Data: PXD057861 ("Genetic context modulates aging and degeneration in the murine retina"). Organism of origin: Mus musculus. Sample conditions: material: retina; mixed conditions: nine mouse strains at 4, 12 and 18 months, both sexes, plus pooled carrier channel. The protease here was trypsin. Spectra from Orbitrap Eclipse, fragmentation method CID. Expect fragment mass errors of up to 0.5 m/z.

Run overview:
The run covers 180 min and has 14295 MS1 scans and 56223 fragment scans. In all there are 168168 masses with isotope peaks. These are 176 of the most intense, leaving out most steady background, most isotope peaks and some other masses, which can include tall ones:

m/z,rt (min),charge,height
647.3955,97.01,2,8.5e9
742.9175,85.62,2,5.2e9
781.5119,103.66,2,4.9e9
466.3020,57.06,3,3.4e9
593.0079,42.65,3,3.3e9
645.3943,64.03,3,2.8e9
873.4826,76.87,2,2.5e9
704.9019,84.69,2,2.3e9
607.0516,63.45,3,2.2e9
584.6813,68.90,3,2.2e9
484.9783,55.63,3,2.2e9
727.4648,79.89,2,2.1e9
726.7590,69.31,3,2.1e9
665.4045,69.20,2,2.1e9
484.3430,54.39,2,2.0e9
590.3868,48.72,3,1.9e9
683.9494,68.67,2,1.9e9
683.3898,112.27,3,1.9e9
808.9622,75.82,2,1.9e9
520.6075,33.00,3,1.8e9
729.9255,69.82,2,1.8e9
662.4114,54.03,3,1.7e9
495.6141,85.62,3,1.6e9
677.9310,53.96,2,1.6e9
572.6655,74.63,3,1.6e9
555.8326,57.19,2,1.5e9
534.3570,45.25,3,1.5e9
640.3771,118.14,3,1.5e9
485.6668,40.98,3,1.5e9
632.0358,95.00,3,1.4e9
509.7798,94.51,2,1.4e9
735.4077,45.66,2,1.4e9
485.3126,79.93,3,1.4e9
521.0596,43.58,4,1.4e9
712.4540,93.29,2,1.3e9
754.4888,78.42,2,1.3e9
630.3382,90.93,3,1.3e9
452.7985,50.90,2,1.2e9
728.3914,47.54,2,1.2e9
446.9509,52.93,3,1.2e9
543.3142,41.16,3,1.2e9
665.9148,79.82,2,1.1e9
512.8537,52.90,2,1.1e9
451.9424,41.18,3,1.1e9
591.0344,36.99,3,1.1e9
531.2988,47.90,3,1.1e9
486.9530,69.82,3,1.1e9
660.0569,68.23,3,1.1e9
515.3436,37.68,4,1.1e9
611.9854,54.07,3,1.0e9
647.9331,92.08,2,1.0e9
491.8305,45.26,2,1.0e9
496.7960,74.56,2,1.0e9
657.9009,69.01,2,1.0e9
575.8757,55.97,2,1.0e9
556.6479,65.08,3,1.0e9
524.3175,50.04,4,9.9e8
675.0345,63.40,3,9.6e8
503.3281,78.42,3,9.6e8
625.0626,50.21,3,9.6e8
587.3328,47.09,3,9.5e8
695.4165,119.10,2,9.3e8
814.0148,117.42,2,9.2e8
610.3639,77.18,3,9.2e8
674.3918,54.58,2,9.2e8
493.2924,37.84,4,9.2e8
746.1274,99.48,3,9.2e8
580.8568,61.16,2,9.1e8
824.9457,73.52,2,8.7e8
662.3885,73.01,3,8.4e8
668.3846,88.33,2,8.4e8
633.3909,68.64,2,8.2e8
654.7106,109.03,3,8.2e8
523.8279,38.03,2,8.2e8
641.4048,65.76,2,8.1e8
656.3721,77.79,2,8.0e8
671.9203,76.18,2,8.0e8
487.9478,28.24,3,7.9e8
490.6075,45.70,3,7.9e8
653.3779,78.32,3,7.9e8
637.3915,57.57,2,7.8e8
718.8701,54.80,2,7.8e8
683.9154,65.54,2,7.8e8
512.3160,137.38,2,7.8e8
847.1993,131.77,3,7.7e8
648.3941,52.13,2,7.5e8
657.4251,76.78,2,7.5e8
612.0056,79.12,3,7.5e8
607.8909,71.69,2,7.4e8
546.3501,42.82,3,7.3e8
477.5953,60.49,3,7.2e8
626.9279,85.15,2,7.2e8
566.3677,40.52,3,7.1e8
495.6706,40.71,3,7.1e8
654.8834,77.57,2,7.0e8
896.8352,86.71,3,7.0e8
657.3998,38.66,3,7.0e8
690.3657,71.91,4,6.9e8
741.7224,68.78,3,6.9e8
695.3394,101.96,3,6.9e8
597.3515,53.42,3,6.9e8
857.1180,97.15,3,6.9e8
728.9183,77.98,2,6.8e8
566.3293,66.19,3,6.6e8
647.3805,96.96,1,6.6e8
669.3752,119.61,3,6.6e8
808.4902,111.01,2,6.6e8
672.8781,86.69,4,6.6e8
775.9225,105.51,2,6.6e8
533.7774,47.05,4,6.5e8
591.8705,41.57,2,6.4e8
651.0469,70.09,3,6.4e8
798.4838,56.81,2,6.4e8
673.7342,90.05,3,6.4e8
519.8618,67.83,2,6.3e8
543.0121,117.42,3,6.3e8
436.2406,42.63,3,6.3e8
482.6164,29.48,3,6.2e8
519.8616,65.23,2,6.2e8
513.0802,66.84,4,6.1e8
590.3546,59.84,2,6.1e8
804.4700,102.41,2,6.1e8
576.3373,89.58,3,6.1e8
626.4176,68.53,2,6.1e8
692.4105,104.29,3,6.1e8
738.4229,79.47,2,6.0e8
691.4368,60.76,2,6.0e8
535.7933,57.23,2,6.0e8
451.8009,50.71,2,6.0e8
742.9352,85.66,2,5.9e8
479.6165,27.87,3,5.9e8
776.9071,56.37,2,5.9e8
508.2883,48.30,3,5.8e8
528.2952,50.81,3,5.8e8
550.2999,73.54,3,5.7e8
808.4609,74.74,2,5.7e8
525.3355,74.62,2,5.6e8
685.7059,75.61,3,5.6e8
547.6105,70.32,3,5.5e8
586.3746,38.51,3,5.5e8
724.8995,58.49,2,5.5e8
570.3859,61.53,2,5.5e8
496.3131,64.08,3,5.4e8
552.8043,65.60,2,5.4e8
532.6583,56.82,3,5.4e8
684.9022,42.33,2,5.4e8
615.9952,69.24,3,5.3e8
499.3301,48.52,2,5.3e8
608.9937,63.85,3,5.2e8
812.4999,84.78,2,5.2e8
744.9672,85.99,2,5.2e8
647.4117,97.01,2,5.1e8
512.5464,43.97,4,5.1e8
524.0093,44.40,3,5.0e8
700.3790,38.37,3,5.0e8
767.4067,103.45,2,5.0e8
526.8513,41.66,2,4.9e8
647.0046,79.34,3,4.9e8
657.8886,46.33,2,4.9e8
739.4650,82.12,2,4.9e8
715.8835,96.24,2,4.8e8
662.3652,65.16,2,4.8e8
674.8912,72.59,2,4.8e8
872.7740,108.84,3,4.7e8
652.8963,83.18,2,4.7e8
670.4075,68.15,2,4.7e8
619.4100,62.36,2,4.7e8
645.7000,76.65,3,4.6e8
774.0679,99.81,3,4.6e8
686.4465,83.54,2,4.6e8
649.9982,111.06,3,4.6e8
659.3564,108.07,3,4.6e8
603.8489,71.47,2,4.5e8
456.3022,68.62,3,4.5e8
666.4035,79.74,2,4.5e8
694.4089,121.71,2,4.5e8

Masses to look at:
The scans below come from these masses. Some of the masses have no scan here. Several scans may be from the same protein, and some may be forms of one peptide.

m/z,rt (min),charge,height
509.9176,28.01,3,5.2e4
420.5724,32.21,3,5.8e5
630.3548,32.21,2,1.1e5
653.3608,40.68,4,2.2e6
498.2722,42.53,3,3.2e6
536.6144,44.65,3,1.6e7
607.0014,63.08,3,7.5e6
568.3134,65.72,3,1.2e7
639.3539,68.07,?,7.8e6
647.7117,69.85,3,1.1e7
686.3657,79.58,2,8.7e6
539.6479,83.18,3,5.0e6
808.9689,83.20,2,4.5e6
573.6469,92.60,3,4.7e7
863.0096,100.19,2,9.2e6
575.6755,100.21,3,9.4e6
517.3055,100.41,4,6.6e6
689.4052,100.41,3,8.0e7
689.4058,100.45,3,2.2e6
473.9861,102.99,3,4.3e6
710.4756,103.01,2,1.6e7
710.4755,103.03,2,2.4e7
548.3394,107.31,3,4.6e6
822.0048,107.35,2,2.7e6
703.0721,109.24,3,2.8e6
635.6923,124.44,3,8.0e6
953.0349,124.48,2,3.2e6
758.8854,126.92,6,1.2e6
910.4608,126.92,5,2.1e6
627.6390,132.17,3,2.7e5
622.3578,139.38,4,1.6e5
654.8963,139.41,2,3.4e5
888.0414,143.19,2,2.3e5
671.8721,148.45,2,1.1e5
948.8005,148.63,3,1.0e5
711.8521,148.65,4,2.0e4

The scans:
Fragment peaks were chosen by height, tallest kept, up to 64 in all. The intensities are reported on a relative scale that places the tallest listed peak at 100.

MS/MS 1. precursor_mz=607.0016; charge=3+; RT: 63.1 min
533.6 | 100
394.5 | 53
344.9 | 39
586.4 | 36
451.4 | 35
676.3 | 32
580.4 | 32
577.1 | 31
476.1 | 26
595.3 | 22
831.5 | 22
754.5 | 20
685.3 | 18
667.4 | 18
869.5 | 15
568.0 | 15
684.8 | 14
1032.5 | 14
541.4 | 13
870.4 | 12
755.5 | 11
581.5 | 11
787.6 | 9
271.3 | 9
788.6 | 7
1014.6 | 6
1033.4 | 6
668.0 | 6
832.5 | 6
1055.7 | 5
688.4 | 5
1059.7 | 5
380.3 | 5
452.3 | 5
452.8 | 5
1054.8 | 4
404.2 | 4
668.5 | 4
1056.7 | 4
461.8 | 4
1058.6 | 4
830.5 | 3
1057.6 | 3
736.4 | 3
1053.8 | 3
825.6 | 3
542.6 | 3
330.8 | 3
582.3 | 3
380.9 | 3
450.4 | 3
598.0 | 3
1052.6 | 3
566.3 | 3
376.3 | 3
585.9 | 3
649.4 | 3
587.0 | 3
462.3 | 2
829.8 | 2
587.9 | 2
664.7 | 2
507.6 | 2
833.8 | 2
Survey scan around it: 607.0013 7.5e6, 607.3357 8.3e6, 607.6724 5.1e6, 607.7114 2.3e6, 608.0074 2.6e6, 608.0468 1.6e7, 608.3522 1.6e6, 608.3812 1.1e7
Putative peptide: (tmtpro)-VHFVYDSSEK(tmtpro)
ID confidence: secure
Source protein: Lysosome-associated membrane glycoprotein 5 (Lamp5, Q9D387)
Annotated peaks:
271.3	b2²⁺
344.9	b3²⁺
376.3	a1
394.5	b4²⁺
451.4	y1
452.3	y1+i
476.1	b5²⁺
533.6	b6²⁺
541.4	b2
542.6	b2+i
566.3	y7²⁺
568.0	b7-H2O²⁺
577.1	b7²⁺
580.4	y2
581.5	y2+i
649.4	y3-H2O
667.4	y3
685.3	b9²⁺
688.4	b3
754.5	y4
755.5	y4+i
787.6	b4
869.5	y5
1032.5	y6
1033.4	y6+i

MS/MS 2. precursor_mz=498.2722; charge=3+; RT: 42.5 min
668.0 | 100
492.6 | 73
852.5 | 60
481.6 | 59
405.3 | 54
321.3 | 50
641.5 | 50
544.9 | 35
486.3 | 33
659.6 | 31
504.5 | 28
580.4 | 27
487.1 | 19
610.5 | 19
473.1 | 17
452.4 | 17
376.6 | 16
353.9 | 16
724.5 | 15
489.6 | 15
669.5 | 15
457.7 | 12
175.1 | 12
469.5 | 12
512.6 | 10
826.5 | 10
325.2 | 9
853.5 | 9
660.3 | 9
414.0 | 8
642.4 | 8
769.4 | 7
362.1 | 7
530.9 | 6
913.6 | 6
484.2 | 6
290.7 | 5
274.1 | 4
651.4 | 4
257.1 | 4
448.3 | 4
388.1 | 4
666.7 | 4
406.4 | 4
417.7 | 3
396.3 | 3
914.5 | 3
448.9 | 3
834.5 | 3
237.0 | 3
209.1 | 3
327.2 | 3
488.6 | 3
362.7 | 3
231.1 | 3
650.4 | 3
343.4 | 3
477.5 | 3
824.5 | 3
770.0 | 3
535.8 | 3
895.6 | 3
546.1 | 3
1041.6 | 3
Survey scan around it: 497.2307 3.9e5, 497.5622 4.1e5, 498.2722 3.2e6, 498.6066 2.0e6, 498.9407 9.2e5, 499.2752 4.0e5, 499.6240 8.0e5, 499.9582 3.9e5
Putative peptide: (tmtpro)-FQSGQHVMVR
ID confidence: secure
Source protein: Vesicle-fusing ATPase (Nsf, P46460)
Annotated peaks:
175.1	y1
321.3	y5²⁺
405.3	y3
406.4	y3+i
414.0	y7²⁺
448.3	y8-H2O²⁺
452.4	b1
457.7	y8²⁺
486.3	y4-H2O or b6-H2O²⁺
492.6	p-H2O³⁺
504.5	y4
512.6	y9-H2O²⁺
535.8	b7-H2O²⁺
544.9	b7²⁺
580.4	b2
610.5	b8²⁺
641.5	y5
642.4	y5+i
724.5	b4
769.4	y6
826.5	y7
834.5	b5-H2O
852.5	b5
853.5	b5+i
913.6	y8
914.5	y8+i
1041.6	y9

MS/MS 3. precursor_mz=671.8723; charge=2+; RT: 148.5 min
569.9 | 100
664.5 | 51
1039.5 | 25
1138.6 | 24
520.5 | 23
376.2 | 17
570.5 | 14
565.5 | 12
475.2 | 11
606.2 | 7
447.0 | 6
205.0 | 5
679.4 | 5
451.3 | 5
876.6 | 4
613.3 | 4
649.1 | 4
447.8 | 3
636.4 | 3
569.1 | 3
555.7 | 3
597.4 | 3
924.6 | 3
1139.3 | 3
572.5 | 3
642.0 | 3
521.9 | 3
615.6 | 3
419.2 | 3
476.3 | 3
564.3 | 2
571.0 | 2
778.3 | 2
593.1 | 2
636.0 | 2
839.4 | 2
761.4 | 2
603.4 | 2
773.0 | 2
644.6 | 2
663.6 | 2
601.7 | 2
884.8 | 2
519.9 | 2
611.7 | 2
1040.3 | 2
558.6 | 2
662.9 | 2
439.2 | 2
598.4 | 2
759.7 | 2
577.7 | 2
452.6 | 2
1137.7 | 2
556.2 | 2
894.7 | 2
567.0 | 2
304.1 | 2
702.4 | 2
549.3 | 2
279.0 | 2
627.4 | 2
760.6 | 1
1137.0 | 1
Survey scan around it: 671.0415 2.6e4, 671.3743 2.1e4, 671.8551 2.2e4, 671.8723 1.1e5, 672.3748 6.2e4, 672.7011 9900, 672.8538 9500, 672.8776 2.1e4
Putative peptide: (tmtpro)-FIVPYDVW
ID confidence: secure
Source protein: Lysosome-associated membrane glycoprotein 5 (Lamp5, Q9D387)
Annotated peaks:
205.0	y1
419.2	y3
564.3	y4-H2O
565.5	b2
636.4	a3
664.5	b3
679.4	y5
761.4	b4
778.3	y6
924.6	b5
1039.5	b6
1138.6	b7

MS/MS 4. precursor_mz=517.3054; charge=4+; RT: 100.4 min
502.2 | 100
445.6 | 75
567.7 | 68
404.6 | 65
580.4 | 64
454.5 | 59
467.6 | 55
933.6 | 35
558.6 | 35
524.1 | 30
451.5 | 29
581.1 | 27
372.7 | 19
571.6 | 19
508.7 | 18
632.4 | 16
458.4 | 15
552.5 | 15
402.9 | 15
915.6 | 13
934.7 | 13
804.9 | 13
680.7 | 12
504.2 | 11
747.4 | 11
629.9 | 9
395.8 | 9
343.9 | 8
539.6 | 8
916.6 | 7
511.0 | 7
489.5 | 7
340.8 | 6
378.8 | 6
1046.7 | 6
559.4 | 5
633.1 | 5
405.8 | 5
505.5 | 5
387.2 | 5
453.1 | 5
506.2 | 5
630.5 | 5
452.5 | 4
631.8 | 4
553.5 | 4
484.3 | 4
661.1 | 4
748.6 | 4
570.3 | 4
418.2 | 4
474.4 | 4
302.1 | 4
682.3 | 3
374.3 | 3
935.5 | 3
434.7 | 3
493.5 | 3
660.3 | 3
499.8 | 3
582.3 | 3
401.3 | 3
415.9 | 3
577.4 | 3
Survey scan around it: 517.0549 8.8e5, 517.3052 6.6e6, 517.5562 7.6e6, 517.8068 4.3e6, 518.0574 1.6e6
Putative peptide: (tmtpro)-VLDDGELLVQQTK(tmtpro)
ID confidence: secure
Source protein: Vesicle-fusing ATPase (Nsf, P46460)
Annotated peaks:
402.9	b5²⁺
404.6	b1
405.8	b1+i
451.5	y1
452.5	y1+i
454.5	y5²⁺
458.4	b6-H2O²⁺
467.6	b6²⁺
489.5	a2
511.0	y6²⁺
524.1	b7²⁺
552.5	y2
553.5	y2+i
567.7	y7²⁺
571.6	b8-H2O²⁺
580.4	b8²⁺
629.9	b9²⁺
632.4	b3
680.7	y3
747.4	b4
915.6	b6-H2O
916.6	b6-H2O+i
933.6	b6
934.7	b6+i
1046.7	b7

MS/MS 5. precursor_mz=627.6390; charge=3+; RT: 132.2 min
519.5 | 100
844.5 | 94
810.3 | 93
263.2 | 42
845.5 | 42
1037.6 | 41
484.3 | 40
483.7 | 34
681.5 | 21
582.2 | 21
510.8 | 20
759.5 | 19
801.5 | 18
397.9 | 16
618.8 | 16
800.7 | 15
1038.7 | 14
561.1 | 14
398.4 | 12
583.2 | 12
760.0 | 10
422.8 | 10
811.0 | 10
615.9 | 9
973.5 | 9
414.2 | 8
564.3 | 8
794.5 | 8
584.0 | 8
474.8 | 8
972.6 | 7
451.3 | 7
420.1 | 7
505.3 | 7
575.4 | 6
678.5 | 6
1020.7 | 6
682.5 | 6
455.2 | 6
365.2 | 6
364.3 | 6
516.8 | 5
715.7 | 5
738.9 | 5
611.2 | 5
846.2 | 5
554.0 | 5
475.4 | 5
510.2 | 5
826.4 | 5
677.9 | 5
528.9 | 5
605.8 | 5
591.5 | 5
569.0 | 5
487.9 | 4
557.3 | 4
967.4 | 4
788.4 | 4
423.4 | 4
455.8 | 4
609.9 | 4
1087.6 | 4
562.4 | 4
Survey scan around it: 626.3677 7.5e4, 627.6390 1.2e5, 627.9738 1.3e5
Putative peptide: (tmtpro)-DFNLDGAPYGYTPF
ID confidence: secure
Source protein: UDP-glucose:glycoprotein glucosyltransferase 1 (Uggt1, Q6P5E4)
Annotated peaks:
263.2	y2
364.3	y3
397.9	b4²⁺
519.5	b7²⁺
677.9	b10²⁺
681.5	b3
682.5	b3+i
759.5	b11²⁺
794.5	b4
810.3	b12²⁺
844.5	y7
845.5	y7+i
972.6	y9
1037.6	b7
1038.7	b7+i
1087.6	y10

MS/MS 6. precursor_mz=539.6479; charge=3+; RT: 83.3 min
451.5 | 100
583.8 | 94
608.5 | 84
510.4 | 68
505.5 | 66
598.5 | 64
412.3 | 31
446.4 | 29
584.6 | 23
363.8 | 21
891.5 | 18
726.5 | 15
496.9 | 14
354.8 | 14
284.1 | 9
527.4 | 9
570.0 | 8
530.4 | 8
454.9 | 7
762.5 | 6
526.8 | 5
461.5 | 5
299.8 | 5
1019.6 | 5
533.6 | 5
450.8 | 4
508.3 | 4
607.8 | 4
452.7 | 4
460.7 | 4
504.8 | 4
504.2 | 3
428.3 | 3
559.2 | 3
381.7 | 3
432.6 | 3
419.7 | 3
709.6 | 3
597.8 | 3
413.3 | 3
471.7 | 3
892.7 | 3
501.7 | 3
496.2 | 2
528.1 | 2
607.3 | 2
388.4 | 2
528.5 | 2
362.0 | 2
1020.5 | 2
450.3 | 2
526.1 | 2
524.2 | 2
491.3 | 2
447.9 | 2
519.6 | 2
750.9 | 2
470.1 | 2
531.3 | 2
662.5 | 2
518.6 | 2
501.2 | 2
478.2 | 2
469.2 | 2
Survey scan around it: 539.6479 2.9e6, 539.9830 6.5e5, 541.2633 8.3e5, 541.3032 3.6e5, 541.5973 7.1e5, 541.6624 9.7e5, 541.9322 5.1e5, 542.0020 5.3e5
Putative peptide: (tmtpro)-GVFPGEQFK(tmtpro)
ID confidence: secure
Source protein: 1-acyl-sn-glycerol-3-phosphate acyltransferase gamma (Agpat3, Q9D517)
Annotated peaks:
299.8	y2²⁺
363.8	y3²⁺
428.3	y4²⁺
446.4	b6²⁺
451.5	y1
452.7	y1+i
461.5	b2
505.5	y6²⁺
510.4	b7²⁺
583.8	b8²⁺
598.5	y2
608.5	b3
726.5	y3
762.5	b5
891.5	b6
892.7	b6+i
1019.6	b7
1020.5	b7+i

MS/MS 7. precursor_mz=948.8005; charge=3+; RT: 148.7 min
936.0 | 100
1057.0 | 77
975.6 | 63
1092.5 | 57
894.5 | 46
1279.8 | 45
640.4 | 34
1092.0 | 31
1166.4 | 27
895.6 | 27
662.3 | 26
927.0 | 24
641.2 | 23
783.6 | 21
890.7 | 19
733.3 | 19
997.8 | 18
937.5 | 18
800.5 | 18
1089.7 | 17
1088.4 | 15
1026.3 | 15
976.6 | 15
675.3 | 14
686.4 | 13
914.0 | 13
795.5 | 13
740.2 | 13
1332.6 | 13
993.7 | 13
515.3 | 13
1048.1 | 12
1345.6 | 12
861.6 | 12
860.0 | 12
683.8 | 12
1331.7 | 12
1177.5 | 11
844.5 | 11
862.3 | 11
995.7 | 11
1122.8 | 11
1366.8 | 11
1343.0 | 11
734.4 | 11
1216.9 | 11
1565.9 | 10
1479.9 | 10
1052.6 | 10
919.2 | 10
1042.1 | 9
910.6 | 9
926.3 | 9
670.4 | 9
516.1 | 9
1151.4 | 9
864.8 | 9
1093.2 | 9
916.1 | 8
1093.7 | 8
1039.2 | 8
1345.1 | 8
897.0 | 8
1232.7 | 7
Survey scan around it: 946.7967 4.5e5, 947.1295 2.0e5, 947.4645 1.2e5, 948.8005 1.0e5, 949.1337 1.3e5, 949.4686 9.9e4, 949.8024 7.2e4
Putative peptide: (tmtpro)-VDEFVTGNLSFDQINQAFDLMH
ID confidence: secure
Source protein: Alcohol dehydrogenase class-3 (Adh5, P28474)
Annotated peaks:
515.3	y4
640.4	b9²⁺
662.3	y5
733.3	y6
734.4	y6+i
740.2	y12²⁺
783.6	y13²⁺
795.5	b4
861.6	y7
894.5	b5
895.6	b5+i
897.0	y15²⁺
936.0	b14²⁺
975.6	y8
976.6	y8+i
995.7	b6
1052.6	b7
1057.0	b16²⁺
1088.4	y9
1092.5	b17²⁺
1166.4	b8
1279.8	b20²⁺ or b9
1331.7	y11
1345.6	b21²⁺
1366.8	b10
1565.9	y13

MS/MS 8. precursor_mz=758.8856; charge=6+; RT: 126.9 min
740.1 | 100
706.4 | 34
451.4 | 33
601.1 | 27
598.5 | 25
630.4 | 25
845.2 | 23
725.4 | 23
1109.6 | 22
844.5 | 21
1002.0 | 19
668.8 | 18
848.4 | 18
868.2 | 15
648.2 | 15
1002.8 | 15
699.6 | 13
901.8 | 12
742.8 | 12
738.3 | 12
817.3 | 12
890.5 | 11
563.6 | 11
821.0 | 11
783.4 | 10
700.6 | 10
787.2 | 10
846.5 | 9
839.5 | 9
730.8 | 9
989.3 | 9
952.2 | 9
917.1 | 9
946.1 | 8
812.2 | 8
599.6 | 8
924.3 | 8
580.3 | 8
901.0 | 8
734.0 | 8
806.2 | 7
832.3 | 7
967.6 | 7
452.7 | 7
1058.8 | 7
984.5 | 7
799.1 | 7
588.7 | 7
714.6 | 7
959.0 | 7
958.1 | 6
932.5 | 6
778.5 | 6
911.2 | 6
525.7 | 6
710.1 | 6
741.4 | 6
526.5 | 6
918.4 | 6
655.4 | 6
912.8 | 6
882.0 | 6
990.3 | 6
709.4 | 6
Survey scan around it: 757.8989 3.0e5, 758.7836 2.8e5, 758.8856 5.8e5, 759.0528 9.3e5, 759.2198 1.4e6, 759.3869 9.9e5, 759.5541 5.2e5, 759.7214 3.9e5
Putative peptide: (tmtpro)-EALK(tmtpro)DEYDDLSDLTPAQQETLSDWDSQFTFK(tmtpro)
ID confidence: probable
Source protein: Membrane-associated progesterone receptor component 1 (Pgrmc1, O55022)
Annotated peaks:
451.4	y1
598.5	y2
599.6	y2+i
648.2	b6²⁺
699.6	y3
787.2	b8²⁺
839.5	y11²⁺
844.5	b9²⁺
846.5	y4
1002.0	b12²⁺

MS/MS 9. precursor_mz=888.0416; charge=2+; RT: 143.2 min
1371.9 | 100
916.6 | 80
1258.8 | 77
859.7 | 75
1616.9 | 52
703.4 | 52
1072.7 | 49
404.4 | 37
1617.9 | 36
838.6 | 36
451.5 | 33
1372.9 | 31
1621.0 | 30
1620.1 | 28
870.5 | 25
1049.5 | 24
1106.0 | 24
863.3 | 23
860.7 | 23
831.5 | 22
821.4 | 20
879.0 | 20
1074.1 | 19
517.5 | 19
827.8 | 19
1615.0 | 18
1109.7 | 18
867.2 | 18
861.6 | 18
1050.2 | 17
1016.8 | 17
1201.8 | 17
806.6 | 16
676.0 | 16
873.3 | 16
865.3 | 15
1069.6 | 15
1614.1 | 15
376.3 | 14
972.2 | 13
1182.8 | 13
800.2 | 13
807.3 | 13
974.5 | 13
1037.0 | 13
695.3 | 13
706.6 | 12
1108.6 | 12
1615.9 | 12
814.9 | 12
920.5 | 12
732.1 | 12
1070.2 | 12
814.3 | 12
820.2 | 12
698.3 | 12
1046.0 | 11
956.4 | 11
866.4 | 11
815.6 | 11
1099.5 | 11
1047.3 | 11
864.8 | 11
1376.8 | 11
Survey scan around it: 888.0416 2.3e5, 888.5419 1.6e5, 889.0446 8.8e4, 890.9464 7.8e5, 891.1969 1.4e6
Putative peptide: (tmtpro)-VLGEGVPILASFLR
ID confidence: secure
Source protein: Cullin-associated NEDD8-dissociated protein 1 (Cand1, Q6ZQ38)
Annotated peaks:
376.3	a1
404.4	b1
517.5	b2
703.4	b4
706.6	y6
859.7	b6
860.7	b6+i
879.0	p-H2O²⁺
916.6	y8
1072.7	y10
1182.8	b9
1201.8	y11
1258.8	y12
1371.9	y13
1372.9	y13+i

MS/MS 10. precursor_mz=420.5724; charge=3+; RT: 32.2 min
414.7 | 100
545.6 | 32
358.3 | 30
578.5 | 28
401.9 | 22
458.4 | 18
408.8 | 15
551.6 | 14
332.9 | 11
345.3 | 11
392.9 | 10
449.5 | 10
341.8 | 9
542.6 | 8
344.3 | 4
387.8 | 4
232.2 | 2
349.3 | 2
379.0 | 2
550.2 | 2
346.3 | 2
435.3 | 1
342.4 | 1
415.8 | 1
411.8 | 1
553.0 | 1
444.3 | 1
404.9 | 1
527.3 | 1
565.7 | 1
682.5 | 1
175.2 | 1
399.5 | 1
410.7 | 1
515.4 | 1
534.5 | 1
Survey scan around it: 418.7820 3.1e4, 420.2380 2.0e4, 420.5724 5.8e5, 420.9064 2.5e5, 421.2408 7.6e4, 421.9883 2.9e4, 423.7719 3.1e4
Putative peptide: (tmtpro)-SGEHSIIGR
ID confidence: secure
Source protein: Superoxide dismutase [Cu-Zn] (Sod1, P08228)
Annotated peaks:
232.2	y2
332.9	y6-H2O²⁺
341.8	y6²⁺
345.3	y3
349.3	b4-H2O²⁺
358.3	b4²⁺
392.9	b5-H2O²⁺
401.9	b5²⁺
414.7	p-H2O³⁺
449.5	b2
458.4	y4 or b6²⁺
545.6	y5
578.5	b3

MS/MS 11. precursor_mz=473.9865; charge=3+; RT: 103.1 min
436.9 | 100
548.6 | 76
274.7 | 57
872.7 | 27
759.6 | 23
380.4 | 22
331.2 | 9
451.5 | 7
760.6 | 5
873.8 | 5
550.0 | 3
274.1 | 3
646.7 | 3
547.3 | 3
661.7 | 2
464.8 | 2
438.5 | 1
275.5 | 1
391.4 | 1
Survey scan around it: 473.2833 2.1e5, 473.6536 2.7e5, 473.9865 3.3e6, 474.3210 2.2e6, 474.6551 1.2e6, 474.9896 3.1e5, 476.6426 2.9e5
Putative peptide: (tmtpro)-VELLLPK(tmtpro)
ID confidence: probable
Close rivals: (tmtpro)-VEILIPK(tmtpro) (outside chance)
Source protein: Mitochondrial pyruvate carrier 2 (Mpc2, Q9D023) (or a close relative)
Annotated peaks for the first candidate:
274.7	y2²⁺
331.2	y3²⁺
380.4	b4²⁺
436.9	b5²⁺
451.5	y1
548.6	y2
646.7	b3
661.7	y3
759.6	b4
760.6	b4+i
872.7	b5
873.8	b5+i

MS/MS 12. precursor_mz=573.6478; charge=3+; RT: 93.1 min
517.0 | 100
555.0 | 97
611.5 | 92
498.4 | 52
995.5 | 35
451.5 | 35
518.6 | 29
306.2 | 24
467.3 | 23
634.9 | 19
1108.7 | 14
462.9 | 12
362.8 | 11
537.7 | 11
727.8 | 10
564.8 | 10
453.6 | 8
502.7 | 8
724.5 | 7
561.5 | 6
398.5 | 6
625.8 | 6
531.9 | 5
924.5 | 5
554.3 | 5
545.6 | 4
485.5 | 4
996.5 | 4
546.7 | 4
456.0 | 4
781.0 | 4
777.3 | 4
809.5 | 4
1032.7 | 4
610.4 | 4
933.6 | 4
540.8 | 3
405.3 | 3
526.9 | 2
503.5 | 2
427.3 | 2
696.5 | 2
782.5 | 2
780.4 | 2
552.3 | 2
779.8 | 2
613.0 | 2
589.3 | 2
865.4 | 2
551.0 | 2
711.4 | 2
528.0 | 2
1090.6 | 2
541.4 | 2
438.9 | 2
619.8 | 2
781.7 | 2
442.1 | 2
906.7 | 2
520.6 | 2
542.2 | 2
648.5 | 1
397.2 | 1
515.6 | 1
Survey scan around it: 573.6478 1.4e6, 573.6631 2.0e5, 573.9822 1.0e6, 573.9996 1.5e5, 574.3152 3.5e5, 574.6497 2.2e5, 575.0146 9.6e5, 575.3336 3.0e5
Putative peptide: (tmtpro)-FDEIDAIC(cam)K(tmtpro)
ID confidence: secure
Source protein: Vesicle-fusing ATPase (Nsf, P46460)
Annotated peaks:
306.2	y2²⁺
362.8	y3²⁺
398.5	y4²⁺
451.5	y1
456.0	y5²⁺
462.9	b5²⁺
498.4	b6²⁺
555.0	b7²⁺
611.5	y2
696.5	b3
724.5	y3
809.5	b4
924.5	b5
995.5	b6
996.5	b6+i
1108.7	b7

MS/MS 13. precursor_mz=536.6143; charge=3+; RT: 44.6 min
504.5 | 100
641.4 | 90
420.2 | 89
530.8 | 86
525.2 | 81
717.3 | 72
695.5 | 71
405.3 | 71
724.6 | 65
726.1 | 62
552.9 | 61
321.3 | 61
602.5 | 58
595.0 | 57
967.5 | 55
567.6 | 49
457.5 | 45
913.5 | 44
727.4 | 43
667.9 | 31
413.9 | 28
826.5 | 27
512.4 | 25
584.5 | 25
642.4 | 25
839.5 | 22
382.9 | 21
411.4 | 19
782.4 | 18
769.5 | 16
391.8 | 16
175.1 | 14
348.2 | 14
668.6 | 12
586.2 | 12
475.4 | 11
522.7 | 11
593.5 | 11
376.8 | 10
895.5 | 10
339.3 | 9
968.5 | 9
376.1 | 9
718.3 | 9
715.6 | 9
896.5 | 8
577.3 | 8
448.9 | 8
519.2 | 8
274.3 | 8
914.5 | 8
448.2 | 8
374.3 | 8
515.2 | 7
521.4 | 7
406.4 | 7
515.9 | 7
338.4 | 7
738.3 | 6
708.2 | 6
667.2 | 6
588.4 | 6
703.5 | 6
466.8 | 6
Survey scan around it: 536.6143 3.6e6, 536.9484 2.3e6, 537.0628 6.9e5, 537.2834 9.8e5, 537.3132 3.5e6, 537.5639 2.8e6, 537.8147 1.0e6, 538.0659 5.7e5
Compared with scan 2, the neutral mass is about 115.03 Da heavier. The peaks in common include scan 2's y4, y5, y5²⁺, y6, y7, y7²⁺, y8 and y8²⁺. Shifted by that mass, divided by the ion's charge: scan 2's b2 to 695.5 (b3 here), b4 to 839.5 (b5 here), b5 to 967.5 (b6 here), b7²⁺ to 602.5 (b8²⁺ here), b8²⁺ to 667.9 (b9²⁺ here).
Putative peptide: (tmtpro)-DFQSGQHVMVR
ID confidence: secure
Source protein: Vesicle-fusing ATPase (Nsf, P46460)
Annotated peaks:
175.1	y1
274.3	y2
321.3	y5²⁺
348.2	y9³⁺ or b3²⁺
405.3	y3
406.4	y3+i
411.4	b5-H2O²⁺
413.9	y7²⁺
420.2	b5²⁺ or b1
457.5	y8²⁺
475.4	b6-H2O²⁺
504.5	y4
512.4	y9-H2O²⁺
521.4	y9²⁺
530.8	p-H2O³⁺
552.9	b7²⁺
593.5	b8-H2O²⁺
595.0	y10²⁺
602.5	b8²⁺
641.4	y5
642.4	y5+i
667.9	b9²⁺
695.5	b3
717.3	b10²⁺
769.5	y6
782.4	b4
826.5	y7
839.5	b5
895.5	y8-H2O
913.5	y8
914.5	y8+i
967.5	b6
968.5	b6+i

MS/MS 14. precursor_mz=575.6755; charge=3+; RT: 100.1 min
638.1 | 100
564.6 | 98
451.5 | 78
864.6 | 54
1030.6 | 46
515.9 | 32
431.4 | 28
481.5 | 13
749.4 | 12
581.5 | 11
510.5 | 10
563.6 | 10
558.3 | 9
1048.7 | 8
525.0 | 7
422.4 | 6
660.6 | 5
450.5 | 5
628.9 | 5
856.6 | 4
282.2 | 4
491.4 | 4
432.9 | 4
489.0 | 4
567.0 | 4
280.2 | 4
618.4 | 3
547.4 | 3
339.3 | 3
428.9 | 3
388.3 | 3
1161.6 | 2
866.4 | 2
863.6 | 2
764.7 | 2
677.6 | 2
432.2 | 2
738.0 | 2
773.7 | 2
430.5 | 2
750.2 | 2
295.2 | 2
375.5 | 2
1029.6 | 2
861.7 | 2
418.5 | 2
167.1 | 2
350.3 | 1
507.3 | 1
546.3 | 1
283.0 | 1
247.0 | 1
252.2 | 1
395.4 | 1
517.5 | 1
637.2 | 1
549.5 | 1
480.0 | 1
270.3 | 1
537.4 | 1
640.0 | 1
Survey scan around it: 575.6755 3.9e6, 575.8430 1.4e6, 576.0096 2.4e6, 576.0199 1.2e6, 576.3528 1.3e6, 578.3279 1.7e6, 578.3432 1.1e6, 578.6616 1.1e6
Putative peptide: (tmtpro)-IEAMDPSILK(tmtpro)
ID confidence: secure
Source protein: Vesicle-fusing ATPase (Nsf, P46460)
Annotated peaks:
339.3	y3²⁺
418.5	b1
422.4	y5-H2O²⁺
431.4	y5²⁺
432.9	b5²⁺
451.5	y1
481.5	b6²⁺
489.0	y6²⁺
515.9	b7-H2O²⁺
525.0	b7²⁺
547.4	b2
564.6	y2
581.5	b8²⁺
618.4	b3
628.9	b9-H2O²⁺
638.1	b9²⁺
660.6	y3-NH3
677.6	y3
749.4	b4
750.2	b4+i
764.7	y4
864.6	b5
1030.6	b7-H2O
1048.7	b7
1161.6	b8

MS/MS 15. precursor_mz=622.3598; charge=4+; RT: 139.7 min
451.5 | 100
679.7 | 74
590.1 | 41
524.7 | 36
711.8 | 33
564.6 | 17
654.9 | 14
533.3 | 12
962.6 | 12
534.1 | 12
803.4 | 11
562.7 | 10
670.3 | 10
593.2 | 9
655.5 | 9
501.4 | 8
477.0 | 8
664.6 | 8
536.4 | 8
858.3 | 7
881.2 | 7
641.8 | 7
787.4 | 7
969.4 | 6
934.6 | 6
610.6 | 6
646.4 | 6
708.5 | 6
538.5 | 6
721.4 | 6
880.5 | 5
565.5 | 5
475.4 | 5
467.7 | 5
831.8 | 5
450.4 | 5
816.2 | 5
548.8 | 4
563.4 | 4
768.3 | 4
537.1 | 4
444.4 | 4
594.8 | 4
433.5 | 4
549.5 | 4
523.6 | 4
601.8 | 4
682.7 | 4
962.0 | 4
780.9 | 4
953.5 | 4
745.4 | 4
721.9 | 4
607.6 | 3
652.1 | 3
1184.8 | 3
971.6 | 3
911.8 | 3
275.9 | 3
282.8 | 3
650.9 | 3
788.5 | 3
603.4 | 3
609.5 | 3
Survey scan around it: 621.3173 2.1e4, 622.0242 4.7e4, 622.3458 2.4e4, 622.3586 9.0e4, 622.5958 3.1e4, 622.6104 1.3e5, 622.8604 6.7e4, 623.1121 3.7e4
Putative peptide: (tmtpro)-VQAFDSLLANPVAEYLK(tmtpro)
ID confidence: probable
Source protein: Adenylyl cyclase-associated protein 1 (Cap1, P40124)
Annotated peaks:
451.5	y1
477.0	b6²⁺
533.3	b7²⁺
562.7	y7²⁺
564.6	y2
565.5	y2+i
590.1	b8²⁺
603.4	b3
654.9	y9²⁺
711.8	y10²⁺
816.2	b13²⁺
880.5	b14²⁺

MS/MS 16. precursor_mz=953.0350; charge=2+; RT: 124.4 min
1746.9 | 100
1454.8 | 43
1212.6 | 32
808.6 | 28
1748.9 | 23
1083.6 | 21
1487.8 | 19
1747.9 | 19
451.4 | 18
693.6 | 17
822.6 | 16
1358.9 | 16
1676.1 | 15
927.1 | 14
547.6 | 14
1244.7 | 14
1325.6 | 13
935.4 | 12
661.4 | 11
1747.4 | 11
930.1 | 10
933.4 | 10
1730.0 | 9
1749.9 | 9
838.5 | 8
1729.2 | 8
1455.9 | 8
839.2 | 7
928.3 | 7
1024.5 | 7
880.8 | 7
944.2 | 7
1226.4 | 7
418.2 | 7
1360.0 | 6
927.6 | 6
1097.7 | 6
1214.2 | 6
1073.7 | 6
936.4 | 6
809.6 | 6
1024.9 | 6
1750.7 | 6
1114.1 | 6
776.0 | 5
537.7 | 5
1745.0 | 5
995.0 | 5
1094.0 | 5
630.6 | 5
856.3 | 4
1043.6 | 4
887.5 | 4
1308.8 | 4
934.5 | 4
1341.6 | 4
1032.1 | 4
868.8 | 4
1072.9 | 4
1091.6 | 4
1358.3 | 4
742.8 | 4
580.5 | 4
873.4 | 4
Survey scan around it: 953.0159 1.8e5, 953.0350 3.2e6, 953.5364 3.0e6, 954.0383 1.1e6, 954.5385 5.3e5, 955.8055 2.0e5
Putative peptide: (tmtpro)-LENFFQELEK(tmtpro)
ID confidence: secure
Source protein: Calretinin (Calb2, Q08331)
Annotated peaks:
418.2	b1
451.4	y1
547.6	b2
580.5	y2
661.4	b3
693.6	y3
808.6	b4
809.6	b4+i
822.6	y4
927.6	a5
944.2	p-H2O²⁺
1083.6	b6
1097.7	y6
1212.6	b7
1244.7	y7
1308.8	b8-NH3
1325.6	b8
1341.6	y8-NH3
1358.9	y8
1360.0	y8+i
1454.8	b9
1455.9	b9+i
1487.8	y9

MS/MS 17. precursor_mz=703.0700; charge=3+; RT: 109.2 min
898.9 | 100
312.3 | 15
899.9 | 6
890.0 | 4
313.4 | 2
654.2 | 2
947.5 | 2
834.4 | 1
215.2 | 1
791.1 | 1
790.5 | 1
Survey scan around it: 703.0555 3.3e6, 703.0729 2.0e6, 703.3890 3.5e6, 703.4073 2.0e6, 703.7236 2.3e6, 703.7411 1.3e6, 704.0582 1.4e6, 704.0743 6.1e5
Putative peptide: (tmtpro)-K(tmtpro)DLEIVLC(cam)SEPPV
ID confidence: probable
Source protein: Calretinin (Calb2, Q08331)
Annotated peaks:
215.2	y2
312.3	y3
654.2	b6²⁺
898.9	b10²⁺

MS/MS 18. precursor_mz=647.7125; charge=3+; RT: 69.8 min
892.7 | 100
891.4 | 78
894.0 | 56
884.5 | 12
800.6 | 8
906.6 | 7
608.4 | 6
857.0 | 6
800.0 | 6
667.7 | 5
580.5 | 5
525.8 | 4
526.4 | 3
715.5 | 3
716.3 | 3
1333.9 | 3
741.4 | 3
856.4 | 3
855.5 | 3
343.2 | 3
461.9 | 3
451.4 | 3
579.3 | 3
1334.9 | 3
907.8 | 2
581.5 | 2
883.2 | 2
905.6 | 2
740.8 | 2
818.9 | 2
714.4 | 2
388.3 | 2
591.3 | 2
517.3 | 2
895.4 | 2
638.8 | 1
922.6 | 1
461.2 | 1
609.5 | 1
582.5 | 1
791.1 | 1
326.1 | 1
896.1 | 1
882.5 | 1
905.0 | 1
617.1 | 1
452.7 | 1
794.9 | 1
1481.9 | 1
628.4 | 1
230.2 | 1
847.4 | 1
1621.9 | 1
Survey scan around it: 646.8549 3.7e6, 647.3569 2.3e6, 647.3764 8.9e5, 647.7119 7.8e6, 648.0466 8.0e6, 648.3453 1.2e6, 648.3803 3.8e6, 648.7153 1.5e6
Compared with scan 6, the neutral mass is about 324.19 Da heavier. Shared peaks include that scan's b3 and b6. Moved by the same mass, divided by the ion's charge: scan 6's y2²⁺ to 461.9 (y5²⁺ here), y3²⁺ to 525.8 (y6²⁺ here), y6²⁺ to 667.7 (y9²⁺ here).
Putative peptide: (tmtpro)-GVFPGEQFK(tmtpro)PAR
ID confidence: secure
Source protein: 1-acyl-sn-glycerol-3-phosphate acyltransferase gamma (Agpat3, Q9D517)
Annotated peaks:
343.2	y3
461.9	y5²⁺
525.8	y6²⁺
580.5	a3
608.4	b3
609.5	b3+i
667.7	y9²⁺
800.0	b9²⁺
884.5	b11²⁺
891.4	b6
905.6	y5-NH3
1333.9	y9
1334.9	y9+i

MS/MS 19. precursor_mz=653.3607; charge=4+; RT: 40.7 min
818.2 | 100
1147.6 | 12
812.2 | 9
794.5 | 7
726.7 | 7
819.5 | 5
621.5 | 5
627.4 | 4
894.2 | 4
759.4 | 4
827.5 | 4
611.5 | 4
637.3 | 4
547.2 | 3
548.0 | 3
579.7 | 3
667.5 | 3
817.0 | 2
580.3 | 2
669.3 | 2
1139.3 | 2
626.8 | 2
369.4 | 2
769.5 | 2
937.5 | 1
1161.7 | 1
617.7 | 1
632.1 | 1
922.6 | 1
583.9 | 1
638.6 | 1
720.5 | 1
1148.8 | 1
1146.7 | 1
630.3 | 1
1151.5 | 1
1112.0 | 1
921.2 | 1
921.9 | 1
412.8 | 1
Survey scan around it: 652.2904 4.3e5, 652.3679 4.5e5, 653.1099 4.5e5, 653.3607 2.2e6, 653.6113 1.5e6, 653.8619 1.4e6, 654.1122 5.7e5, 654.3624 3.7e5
Putative peptide: (tmtpro)-K(tmtpro)SPGDEDDK(tmtpro)DC(cam)K(tmtpro)
ID confidence: probable
Source protein: Hepatoma-derived growth factor-related protein 3 (Hdgfl3, Q9JMG7)
Annotated peaks:
611.5	y2
637.3	y5²⁺
667.5	b10³⁺
669.3	b7²⁺
759.4	y7²⁺
817.0	y8²⁺
894.2	y10²⁺

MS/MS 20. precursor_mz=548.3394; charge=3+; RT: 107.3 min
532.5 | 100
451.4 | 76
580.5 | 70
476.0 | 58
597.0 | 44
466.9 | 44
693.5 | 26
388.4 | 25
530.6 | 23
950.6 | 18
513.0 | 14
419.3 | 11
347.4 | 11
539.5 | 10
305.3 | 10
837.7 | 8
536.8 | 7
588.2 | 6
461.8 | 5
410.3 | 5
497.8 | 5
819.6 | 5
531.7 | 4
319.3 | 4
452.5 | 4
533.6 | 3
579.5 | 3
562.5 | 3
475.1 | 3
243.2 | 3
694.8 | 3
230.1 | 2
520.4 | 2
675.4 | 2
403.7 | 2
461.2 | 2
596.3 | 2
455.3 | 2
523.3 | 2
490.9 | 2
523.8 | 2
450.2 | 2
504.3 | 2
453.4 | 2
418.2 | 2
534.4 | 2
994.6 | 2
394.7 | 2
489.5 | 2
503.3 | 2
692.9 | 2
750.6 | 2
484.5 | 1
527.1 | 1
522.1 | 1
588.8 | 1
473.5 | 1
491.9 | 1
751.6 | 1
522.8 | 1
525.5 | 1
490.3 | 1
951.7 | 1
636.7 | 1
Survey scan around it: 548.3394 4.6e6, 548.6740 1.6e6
Putative peptide: (tmtpro)-LAFNSLLEK(tmtpro)
ID confidence: probable
Annotated peaks:
347.4	y3²⁺
410.3	b5-H2O²⁺
419.3	b5²⁺
451.4	y1
452.5	y1+i
466.9	b6-H2O²⁺
476.0	b6²⁺
532.5	b7²⁺
562.5	y2-H2O
580.5	y2
597.0	b8²⁺
693.5	y3
819.6	b5-H2O
837.7	b5
950.6	b6
951.7	b6+i

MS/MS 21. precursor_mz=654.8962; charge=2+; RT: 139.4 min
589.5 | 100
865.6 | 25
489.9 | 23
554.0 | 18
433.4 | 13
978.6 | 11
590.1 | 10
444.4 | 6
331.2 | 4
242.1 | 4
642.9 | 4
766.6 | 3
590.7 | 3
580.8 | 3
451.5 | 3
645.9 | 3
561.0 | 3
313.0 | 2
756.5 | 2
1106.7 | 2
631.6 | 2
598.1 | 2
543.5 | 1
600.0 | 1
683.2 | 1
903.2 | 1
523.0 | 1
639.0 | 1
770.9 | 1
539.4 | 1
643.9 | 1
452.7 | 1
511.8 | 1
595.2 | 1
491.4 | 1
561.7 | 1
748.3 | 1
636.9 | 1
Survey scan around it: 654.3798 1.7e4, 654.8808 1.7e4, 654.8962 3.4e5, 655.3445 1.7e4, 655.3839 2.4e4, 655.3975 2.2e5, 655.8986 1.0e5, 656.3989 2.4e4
Putative peptide: (tmtpro)-FSNLVLQAL
ID confidence: secure
Source protein: Vesicle-fusing ATPase (Nsf, P46460)
Annotated peaks:
331.2	y3
444.4	y4
645.9	p-H2O²⁺
766.6	b4
865.6	b5
978.6	b6

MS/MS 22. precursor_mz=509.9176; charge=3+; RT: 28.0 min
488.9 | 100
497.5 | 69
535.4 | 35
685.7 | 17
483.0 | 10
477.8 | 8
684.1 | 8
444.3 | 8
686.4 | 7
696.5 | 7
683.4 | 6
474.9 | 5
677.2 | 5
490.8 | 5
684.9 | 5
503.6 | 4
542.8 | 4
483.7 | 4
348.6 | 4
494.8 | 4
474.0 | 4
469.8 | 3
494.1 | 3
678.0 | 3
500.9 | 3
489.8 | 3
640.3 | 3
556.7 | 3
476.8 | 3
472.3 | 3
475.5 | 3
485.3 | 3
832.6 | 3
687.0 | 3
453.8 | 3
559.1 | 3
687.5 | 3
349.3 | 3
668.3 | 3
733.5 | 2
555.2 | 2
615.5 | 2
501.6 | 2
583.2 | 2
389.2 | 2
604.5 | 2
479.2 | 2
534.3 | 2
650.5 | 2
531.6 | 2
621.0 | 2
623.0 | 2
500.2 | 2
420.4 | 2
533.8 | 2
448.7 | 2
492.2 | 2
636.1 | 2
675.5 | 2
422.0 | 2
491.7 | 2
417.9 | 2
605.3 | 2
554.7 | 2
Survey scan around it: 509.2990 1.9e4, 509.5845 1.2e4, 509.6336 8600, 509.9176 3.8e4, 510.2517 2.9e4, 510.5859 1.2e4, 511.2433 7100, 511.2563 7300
Putative peptide: (tmtpro)-DDPTVHDGPDR
ID confidence: probable
Source protein: Inositol hexakisphosphate kinase 1 (Ip6k1, Q6PD10)
Annotated peaks:
444.3	y4
497.5	y9²⁺
535.4	b2
696.5	y6
733.5	b4
832.6	b5

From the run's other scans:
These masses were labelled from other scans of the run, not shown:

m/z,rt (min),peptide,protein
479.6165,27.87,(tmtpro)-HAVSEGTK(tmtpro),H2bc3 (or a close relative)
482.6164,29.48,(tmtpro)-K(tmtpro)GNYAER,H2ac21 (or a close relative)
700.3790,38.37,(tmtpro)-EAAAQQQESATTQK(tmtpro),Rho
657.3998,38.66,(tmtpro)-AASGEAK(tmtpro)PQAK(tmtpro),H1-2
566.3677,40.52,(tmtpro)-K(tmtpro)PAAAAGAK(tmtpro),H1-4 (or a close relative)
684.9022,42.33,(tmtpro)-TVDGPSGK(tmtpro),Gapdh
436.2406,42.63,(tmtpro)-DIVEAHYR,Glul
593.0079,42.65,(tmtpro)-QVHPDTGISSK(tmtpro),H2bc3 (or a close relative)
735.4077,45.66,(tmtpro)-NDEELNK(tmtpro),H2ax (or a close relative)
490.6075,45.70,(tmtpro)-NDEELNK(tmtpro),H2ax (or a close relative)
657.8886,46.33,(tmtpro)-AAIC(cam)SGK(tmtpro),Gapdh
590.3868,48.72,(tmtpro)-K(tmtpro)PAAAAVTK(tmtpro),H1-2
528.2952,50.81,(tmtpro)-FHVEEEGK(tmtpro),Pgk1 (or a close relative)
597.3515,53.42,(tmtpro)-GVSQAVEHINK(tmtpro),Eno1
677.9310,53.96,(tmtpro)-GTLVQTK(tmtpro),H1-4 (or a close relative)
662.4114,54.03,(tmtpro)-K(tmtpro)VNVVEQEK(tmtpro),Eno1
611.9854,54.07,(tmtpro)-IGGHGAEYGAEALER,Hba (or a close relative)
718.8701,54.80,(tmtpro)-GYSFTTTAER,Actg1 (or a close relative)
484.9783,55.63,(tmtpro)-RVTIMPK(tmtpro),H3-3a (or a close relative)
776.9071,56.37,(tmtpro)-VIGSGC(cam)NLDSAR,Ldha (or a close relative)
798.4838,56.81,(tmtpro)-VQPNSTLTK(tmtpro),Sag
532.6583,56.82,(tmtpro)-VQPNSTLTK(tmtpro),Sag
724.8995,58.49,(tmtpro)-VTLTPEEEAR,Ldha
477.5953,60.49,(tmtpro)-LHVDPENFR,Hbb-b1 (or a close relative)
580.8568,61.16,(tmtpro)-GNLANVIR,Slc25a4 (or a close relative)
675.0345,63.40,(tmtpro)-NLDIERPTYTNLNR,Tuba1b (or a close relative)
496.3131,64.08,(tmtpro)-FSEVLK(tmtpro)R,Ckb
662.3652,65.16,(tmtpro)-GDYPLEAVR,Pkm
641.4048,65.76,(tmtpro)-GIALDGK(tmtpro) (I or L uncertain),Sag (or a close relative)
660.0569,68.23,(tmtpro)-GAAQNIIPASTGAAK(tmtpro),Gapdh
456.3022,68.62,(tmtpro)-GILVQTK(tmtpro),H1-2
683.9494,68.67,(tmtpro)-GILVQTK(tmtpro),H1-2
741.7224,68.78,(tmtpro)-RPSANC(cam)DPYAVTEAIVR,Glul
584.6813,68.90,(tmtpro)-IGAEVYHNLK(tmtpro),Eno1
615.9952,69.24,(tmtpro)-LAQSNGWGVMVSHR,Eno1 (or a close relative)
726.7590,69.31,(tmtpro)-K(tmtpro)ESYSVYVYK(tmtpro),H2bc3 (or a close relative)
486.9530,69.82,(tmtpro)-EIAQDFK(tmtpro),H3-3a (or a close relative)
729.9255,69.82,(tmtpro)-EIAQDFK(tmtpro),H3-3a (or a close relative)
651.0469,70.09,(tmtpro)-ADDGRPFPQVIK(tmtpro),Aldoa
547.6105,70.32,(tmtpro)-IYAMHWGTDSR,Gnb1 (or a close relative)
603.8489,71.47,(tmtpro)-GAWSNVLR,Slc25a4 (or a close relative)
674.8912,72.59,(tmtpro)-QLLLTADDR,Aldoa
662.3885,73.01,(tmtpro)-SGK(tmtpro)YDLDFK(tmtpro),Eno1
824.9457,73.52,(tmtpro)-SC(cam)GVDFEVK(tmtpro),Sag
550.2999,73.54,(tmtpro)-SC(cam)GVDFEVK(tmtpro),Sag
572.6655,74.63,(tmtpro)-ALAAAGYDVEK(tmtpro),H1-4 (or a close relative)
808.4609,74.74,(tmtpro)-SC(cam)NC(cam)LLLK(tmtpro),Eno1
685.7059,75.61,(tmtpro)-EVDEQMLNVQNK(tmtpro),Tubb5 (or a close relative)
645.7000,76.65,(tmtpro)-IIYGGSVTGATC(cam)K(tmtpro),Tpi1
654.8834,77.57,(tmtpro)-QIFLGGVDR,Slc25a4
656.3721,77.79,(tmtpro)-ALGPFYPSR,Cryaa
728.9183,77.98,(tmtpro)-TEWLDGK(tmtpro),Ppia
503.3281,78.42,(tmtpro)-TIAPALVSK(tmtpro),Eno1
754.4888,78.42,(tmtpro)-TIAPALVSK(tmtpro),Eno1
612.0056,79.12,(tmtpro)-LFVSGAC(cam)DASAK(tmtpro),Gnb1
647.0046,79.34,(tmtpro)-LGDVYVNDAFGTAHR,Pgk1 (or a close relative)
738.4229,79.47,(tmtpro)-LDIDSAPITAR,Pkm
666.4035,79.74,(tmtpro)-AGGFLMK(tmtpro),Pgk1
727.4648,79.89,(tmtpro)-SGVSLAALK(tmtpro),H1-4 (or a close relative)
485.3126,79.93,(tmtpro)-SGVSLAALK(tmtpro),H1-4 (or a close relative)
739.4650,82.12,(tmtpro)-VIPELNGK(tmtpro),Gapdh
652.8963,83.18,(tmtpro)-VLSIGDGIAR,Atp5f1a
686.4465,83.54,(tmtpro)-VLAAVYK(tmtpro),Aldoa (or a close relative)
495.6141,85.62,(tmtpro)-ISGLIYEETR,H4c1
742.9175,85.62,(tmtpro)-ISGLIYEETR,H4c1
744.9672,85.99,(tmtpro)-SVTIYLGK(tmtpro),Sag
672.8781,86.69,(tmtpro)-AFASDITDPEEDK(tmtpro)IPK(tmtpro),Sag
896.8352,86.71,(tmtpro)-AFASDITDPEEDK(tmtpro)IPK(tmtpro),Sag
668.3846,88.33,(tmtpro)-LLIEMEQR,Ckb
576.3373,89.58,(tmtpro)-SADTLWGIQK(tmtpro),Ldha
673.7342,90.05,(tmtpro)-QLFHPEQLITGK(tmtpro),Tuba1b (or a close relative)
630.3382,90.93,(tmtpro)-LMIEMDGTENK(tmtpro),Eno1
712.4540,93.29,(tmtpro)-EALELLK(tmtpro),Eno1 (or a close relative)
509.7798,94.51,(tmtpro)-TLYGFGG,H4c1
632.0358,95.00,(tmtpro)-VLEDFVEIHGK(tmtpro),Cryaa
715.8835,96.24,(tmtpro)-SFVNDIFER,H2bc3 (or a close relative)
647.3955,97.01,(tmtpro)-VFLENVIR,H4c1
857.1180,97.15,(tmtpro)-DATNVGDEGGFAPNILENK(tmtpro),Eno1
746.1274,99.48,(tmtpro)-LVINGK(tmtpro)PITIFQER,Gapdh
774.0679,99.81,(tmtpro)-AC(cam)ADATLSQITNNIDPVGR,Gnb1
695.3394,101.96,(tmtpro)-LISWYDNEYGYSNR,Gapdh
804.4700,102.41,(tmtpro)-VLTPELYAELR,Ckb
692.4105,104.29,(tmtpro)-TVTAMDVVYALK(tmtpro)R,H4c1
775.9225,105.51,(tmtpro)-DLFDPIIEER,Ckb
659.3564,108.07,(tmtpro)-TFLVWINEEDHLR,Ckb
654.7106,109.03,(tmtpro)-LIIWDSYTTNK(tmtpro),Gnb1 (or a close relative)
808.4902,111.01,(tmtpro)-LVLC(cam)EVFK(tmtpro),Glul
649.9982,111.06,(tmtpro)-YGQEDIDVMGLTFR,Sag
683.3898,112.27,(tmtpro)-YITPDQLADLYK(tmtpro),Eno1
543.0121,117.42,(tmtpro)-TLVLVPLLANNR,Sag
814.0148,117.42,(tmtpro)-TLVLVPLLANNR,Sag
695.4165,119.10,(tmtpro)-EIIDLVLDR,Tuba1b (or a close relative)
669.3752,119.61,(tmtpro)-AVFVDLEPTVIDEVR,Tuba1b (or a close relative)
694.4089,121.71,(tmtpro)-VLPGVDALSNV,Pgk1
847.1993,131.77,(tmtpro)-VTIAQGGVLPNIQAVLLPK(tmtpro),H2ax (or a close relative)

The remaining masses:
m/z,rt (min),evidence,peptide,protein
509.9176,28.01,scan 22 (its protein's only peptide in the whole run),(tmtpro)-DDPTVHDGPDR,Ip6k1 (rests on one peptide)
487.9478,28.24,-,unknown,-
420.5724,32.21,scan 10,(tmtpro)-SGEHSIIGR,Sod1
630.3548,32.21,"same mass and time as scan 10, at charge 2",(tmtpro)-SGEHSIIGR,Sod1
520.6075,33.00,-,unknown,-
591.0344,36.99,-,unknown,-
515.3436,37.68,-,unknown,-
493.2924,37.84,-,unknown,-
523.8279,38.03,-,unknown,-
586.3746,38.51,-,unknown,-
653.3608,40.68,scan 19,(tmtpro)-K(tmtpro)SPGDEDDK(tmtpro)DC(cam)K(tmtpro),Hdgfl3
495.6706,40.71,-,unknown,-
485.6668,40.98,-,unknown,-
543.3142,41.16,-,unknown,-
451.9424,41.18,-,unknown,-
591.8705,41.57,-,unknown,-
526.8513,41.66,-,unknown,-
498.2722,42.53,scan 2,(tmtpro)-FQSGQHVMVR,Nsf
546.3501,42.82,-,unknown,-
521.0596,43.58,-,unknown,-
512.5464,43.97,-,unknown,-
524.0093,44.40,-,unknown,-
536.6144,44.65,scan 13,(tmtpro)-DFQSGQHVMVR,Nsf
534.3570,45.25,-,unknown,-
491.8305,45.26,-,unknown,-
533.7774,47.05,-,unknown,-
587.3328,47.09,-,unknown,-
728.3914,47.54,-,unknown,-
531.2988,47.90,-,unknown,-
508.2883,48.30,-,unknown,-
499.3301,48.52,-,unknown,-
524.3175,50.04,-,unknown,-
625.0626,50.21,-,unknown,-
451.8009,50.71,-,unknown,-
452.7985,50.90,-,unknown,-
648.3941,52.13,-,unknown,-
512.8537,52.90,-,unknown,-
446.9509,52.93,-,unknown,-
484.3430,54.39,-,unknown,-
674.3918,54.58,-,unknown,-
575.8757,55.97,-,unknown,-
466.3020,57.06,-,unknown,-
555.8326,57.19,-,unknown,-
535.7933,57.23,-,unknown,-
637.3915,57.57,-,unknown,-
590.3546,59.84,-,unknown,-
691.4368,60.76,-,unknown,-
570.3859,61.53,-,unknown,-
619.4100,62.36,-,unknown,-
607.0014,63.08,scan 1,(tmtpro)-VHFVYDSSEK(tmtpro),Lamp5
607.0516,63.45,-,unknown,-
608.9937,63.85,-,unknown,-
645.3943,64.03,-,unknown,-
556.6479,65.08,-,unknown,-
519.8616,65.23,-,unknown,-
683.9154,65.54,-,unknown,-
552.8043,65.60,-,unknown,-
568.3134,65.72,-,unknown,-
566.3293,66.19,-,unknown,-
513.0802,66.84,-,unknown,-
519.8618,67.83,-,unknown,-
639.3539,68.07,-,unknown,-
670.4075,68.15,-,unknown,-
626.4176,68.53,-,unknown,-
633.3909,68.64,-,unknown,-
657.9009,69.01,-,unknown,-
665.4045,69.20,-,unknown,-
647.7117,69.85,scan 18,(tmtpro)-GVFPGEQFK(tmtpro)PAR,Agpat3
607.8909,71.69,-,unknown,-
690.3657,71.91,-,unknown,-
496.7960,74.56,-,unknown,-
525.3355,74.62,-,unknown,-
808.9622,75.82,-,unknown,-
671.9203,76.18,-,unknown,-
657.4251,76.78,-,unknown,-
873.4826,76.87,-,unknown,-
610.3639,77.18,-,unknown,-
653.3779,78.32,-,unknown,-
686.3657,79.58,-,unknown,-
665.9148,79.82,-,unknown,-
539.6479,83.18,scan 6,(tmtpro)-GVFPGEQFK(tmtpro),Agpat3
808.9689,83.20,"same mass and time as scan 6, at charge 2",(tmtpro)-GVFPGEQFK(tmtpro),Agpat3
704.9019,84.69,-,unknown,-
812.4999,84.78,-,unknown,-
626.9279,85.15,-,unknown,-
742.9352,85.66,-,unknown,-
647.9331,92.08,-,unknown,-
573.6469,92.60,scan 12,(tmtpro)-FDEIDAIC(cam)K(tmtpro),Nsf
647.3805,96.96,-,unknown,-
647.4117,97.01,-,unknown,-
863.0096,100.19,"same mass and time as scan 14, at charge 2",(tmtpro)-IEAMDPSILK(tmtpro),Nsf
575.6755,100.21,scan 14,(tmtpro)-IEAMDPSILK(tmtpro),Nsf
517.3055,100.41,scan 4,(tmtpro)-VLDDGELLVQQTK(tmtpro),Nsf
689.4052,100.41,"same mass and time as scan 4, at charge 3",(tmtpro)-VLDDGELLVQQTK(tmtpro),Nsf
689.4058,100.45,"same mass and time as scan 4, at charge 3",(tmtpro)-VLDDGELLVQQTK(tmtpro),Nsf
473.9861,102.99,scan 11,(tmtpro)-VELLLPK(tmtpro),Mpc2 (or a close relative)
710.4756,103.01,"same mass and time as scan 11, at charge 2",(tmtpro)-VELLLPK(tmtpro),Mpc2 (or a close relative)
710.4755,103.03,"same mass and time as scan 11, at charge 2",(tmtpro)-VELLLPK(tmtpro),Mpc2 (or a close relative)
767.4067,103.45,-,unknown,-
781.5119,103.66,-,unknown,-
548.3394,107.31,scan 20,(tmtpro)-LAFNSLLEK(tmtpro),-
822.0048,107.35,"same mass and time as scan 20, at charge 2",(tmtpro)-LAFNSLLEK(tmtpro),-
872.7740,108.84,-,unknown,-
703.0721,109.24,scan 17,(tmtpro)-K(tmtpro)DLEIVLC(cam)SEPPV,Calb2
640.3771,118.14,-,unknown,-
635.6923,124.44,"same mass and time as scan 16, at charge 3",(tmtpro)-LENFFQELEK(tmtpro),Calb2
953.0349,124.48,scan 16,(tmtpro)-LENFFQELEK(tmtpro),Calb2
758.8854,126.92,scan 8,(tmtpro)-EALK(tmtpro)DEYDDLSDLTPAQQETLSDWDSQFTFK(tmtpro),Pgrmc1
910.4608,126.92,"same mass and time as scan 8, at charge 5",(tmtpro)-EALK(tmtpro)DEYDDLSDLTPAQQETLSDWDSQFTFK(tmtpro),Pgrmc1
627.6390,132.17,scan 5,(tmtpro)-DFNLDGAPYGYTPF,Uggt1
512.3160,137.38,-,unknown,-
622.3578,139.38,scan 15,(tmtpro)-VQAFDSLLANPVAEYLK(tmtpro),Cap1
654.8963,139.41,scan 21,(tmtpro)-FSNLVLQAL,Nsf
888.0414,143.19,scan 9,(tmtpro)-VLGEGVPILASFLR,Cand1
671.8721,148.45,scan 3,(tmtpro)-FIVPYDVW,Lamp5
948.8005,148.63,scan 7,(tmtpro)-VDEFVTGNLSFDQINQAFDLMH,Adh5
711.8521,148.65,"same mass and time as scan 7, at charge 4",(tmtpro)-VDEFVTGNLSFDQINQAFDLMH,Adh5

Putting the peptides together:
- Scans 1 and 3: 2 peptides of Lysosome-associated membrane glycoprotein 5 (Lamp5, Q9D387). These scans cover residues 66-73 and 141-150 of its 280 residues.
- Scans 2, 4, 12, 13, 14 and 21: 6 peptides of Vesicle-fusing ATPase (Nsf, P46460). These scans cover residues 28-38, 152-161, 327-335, 517-529 and 618-626 of its 744 residues.
- Scans 6 and 18: 2 peptides of 1-acyl-sn-glycerol-3-phosphate acyltransferase gamma (Agpat3, Q9D517). These scans cover residues 292-303 of its 376 residues.
- Scans 16 and 17: 2 peptides of Calretinin (Calb2, Q08331). These scans cover residues 41-50 and 259-271 of its 271 residues.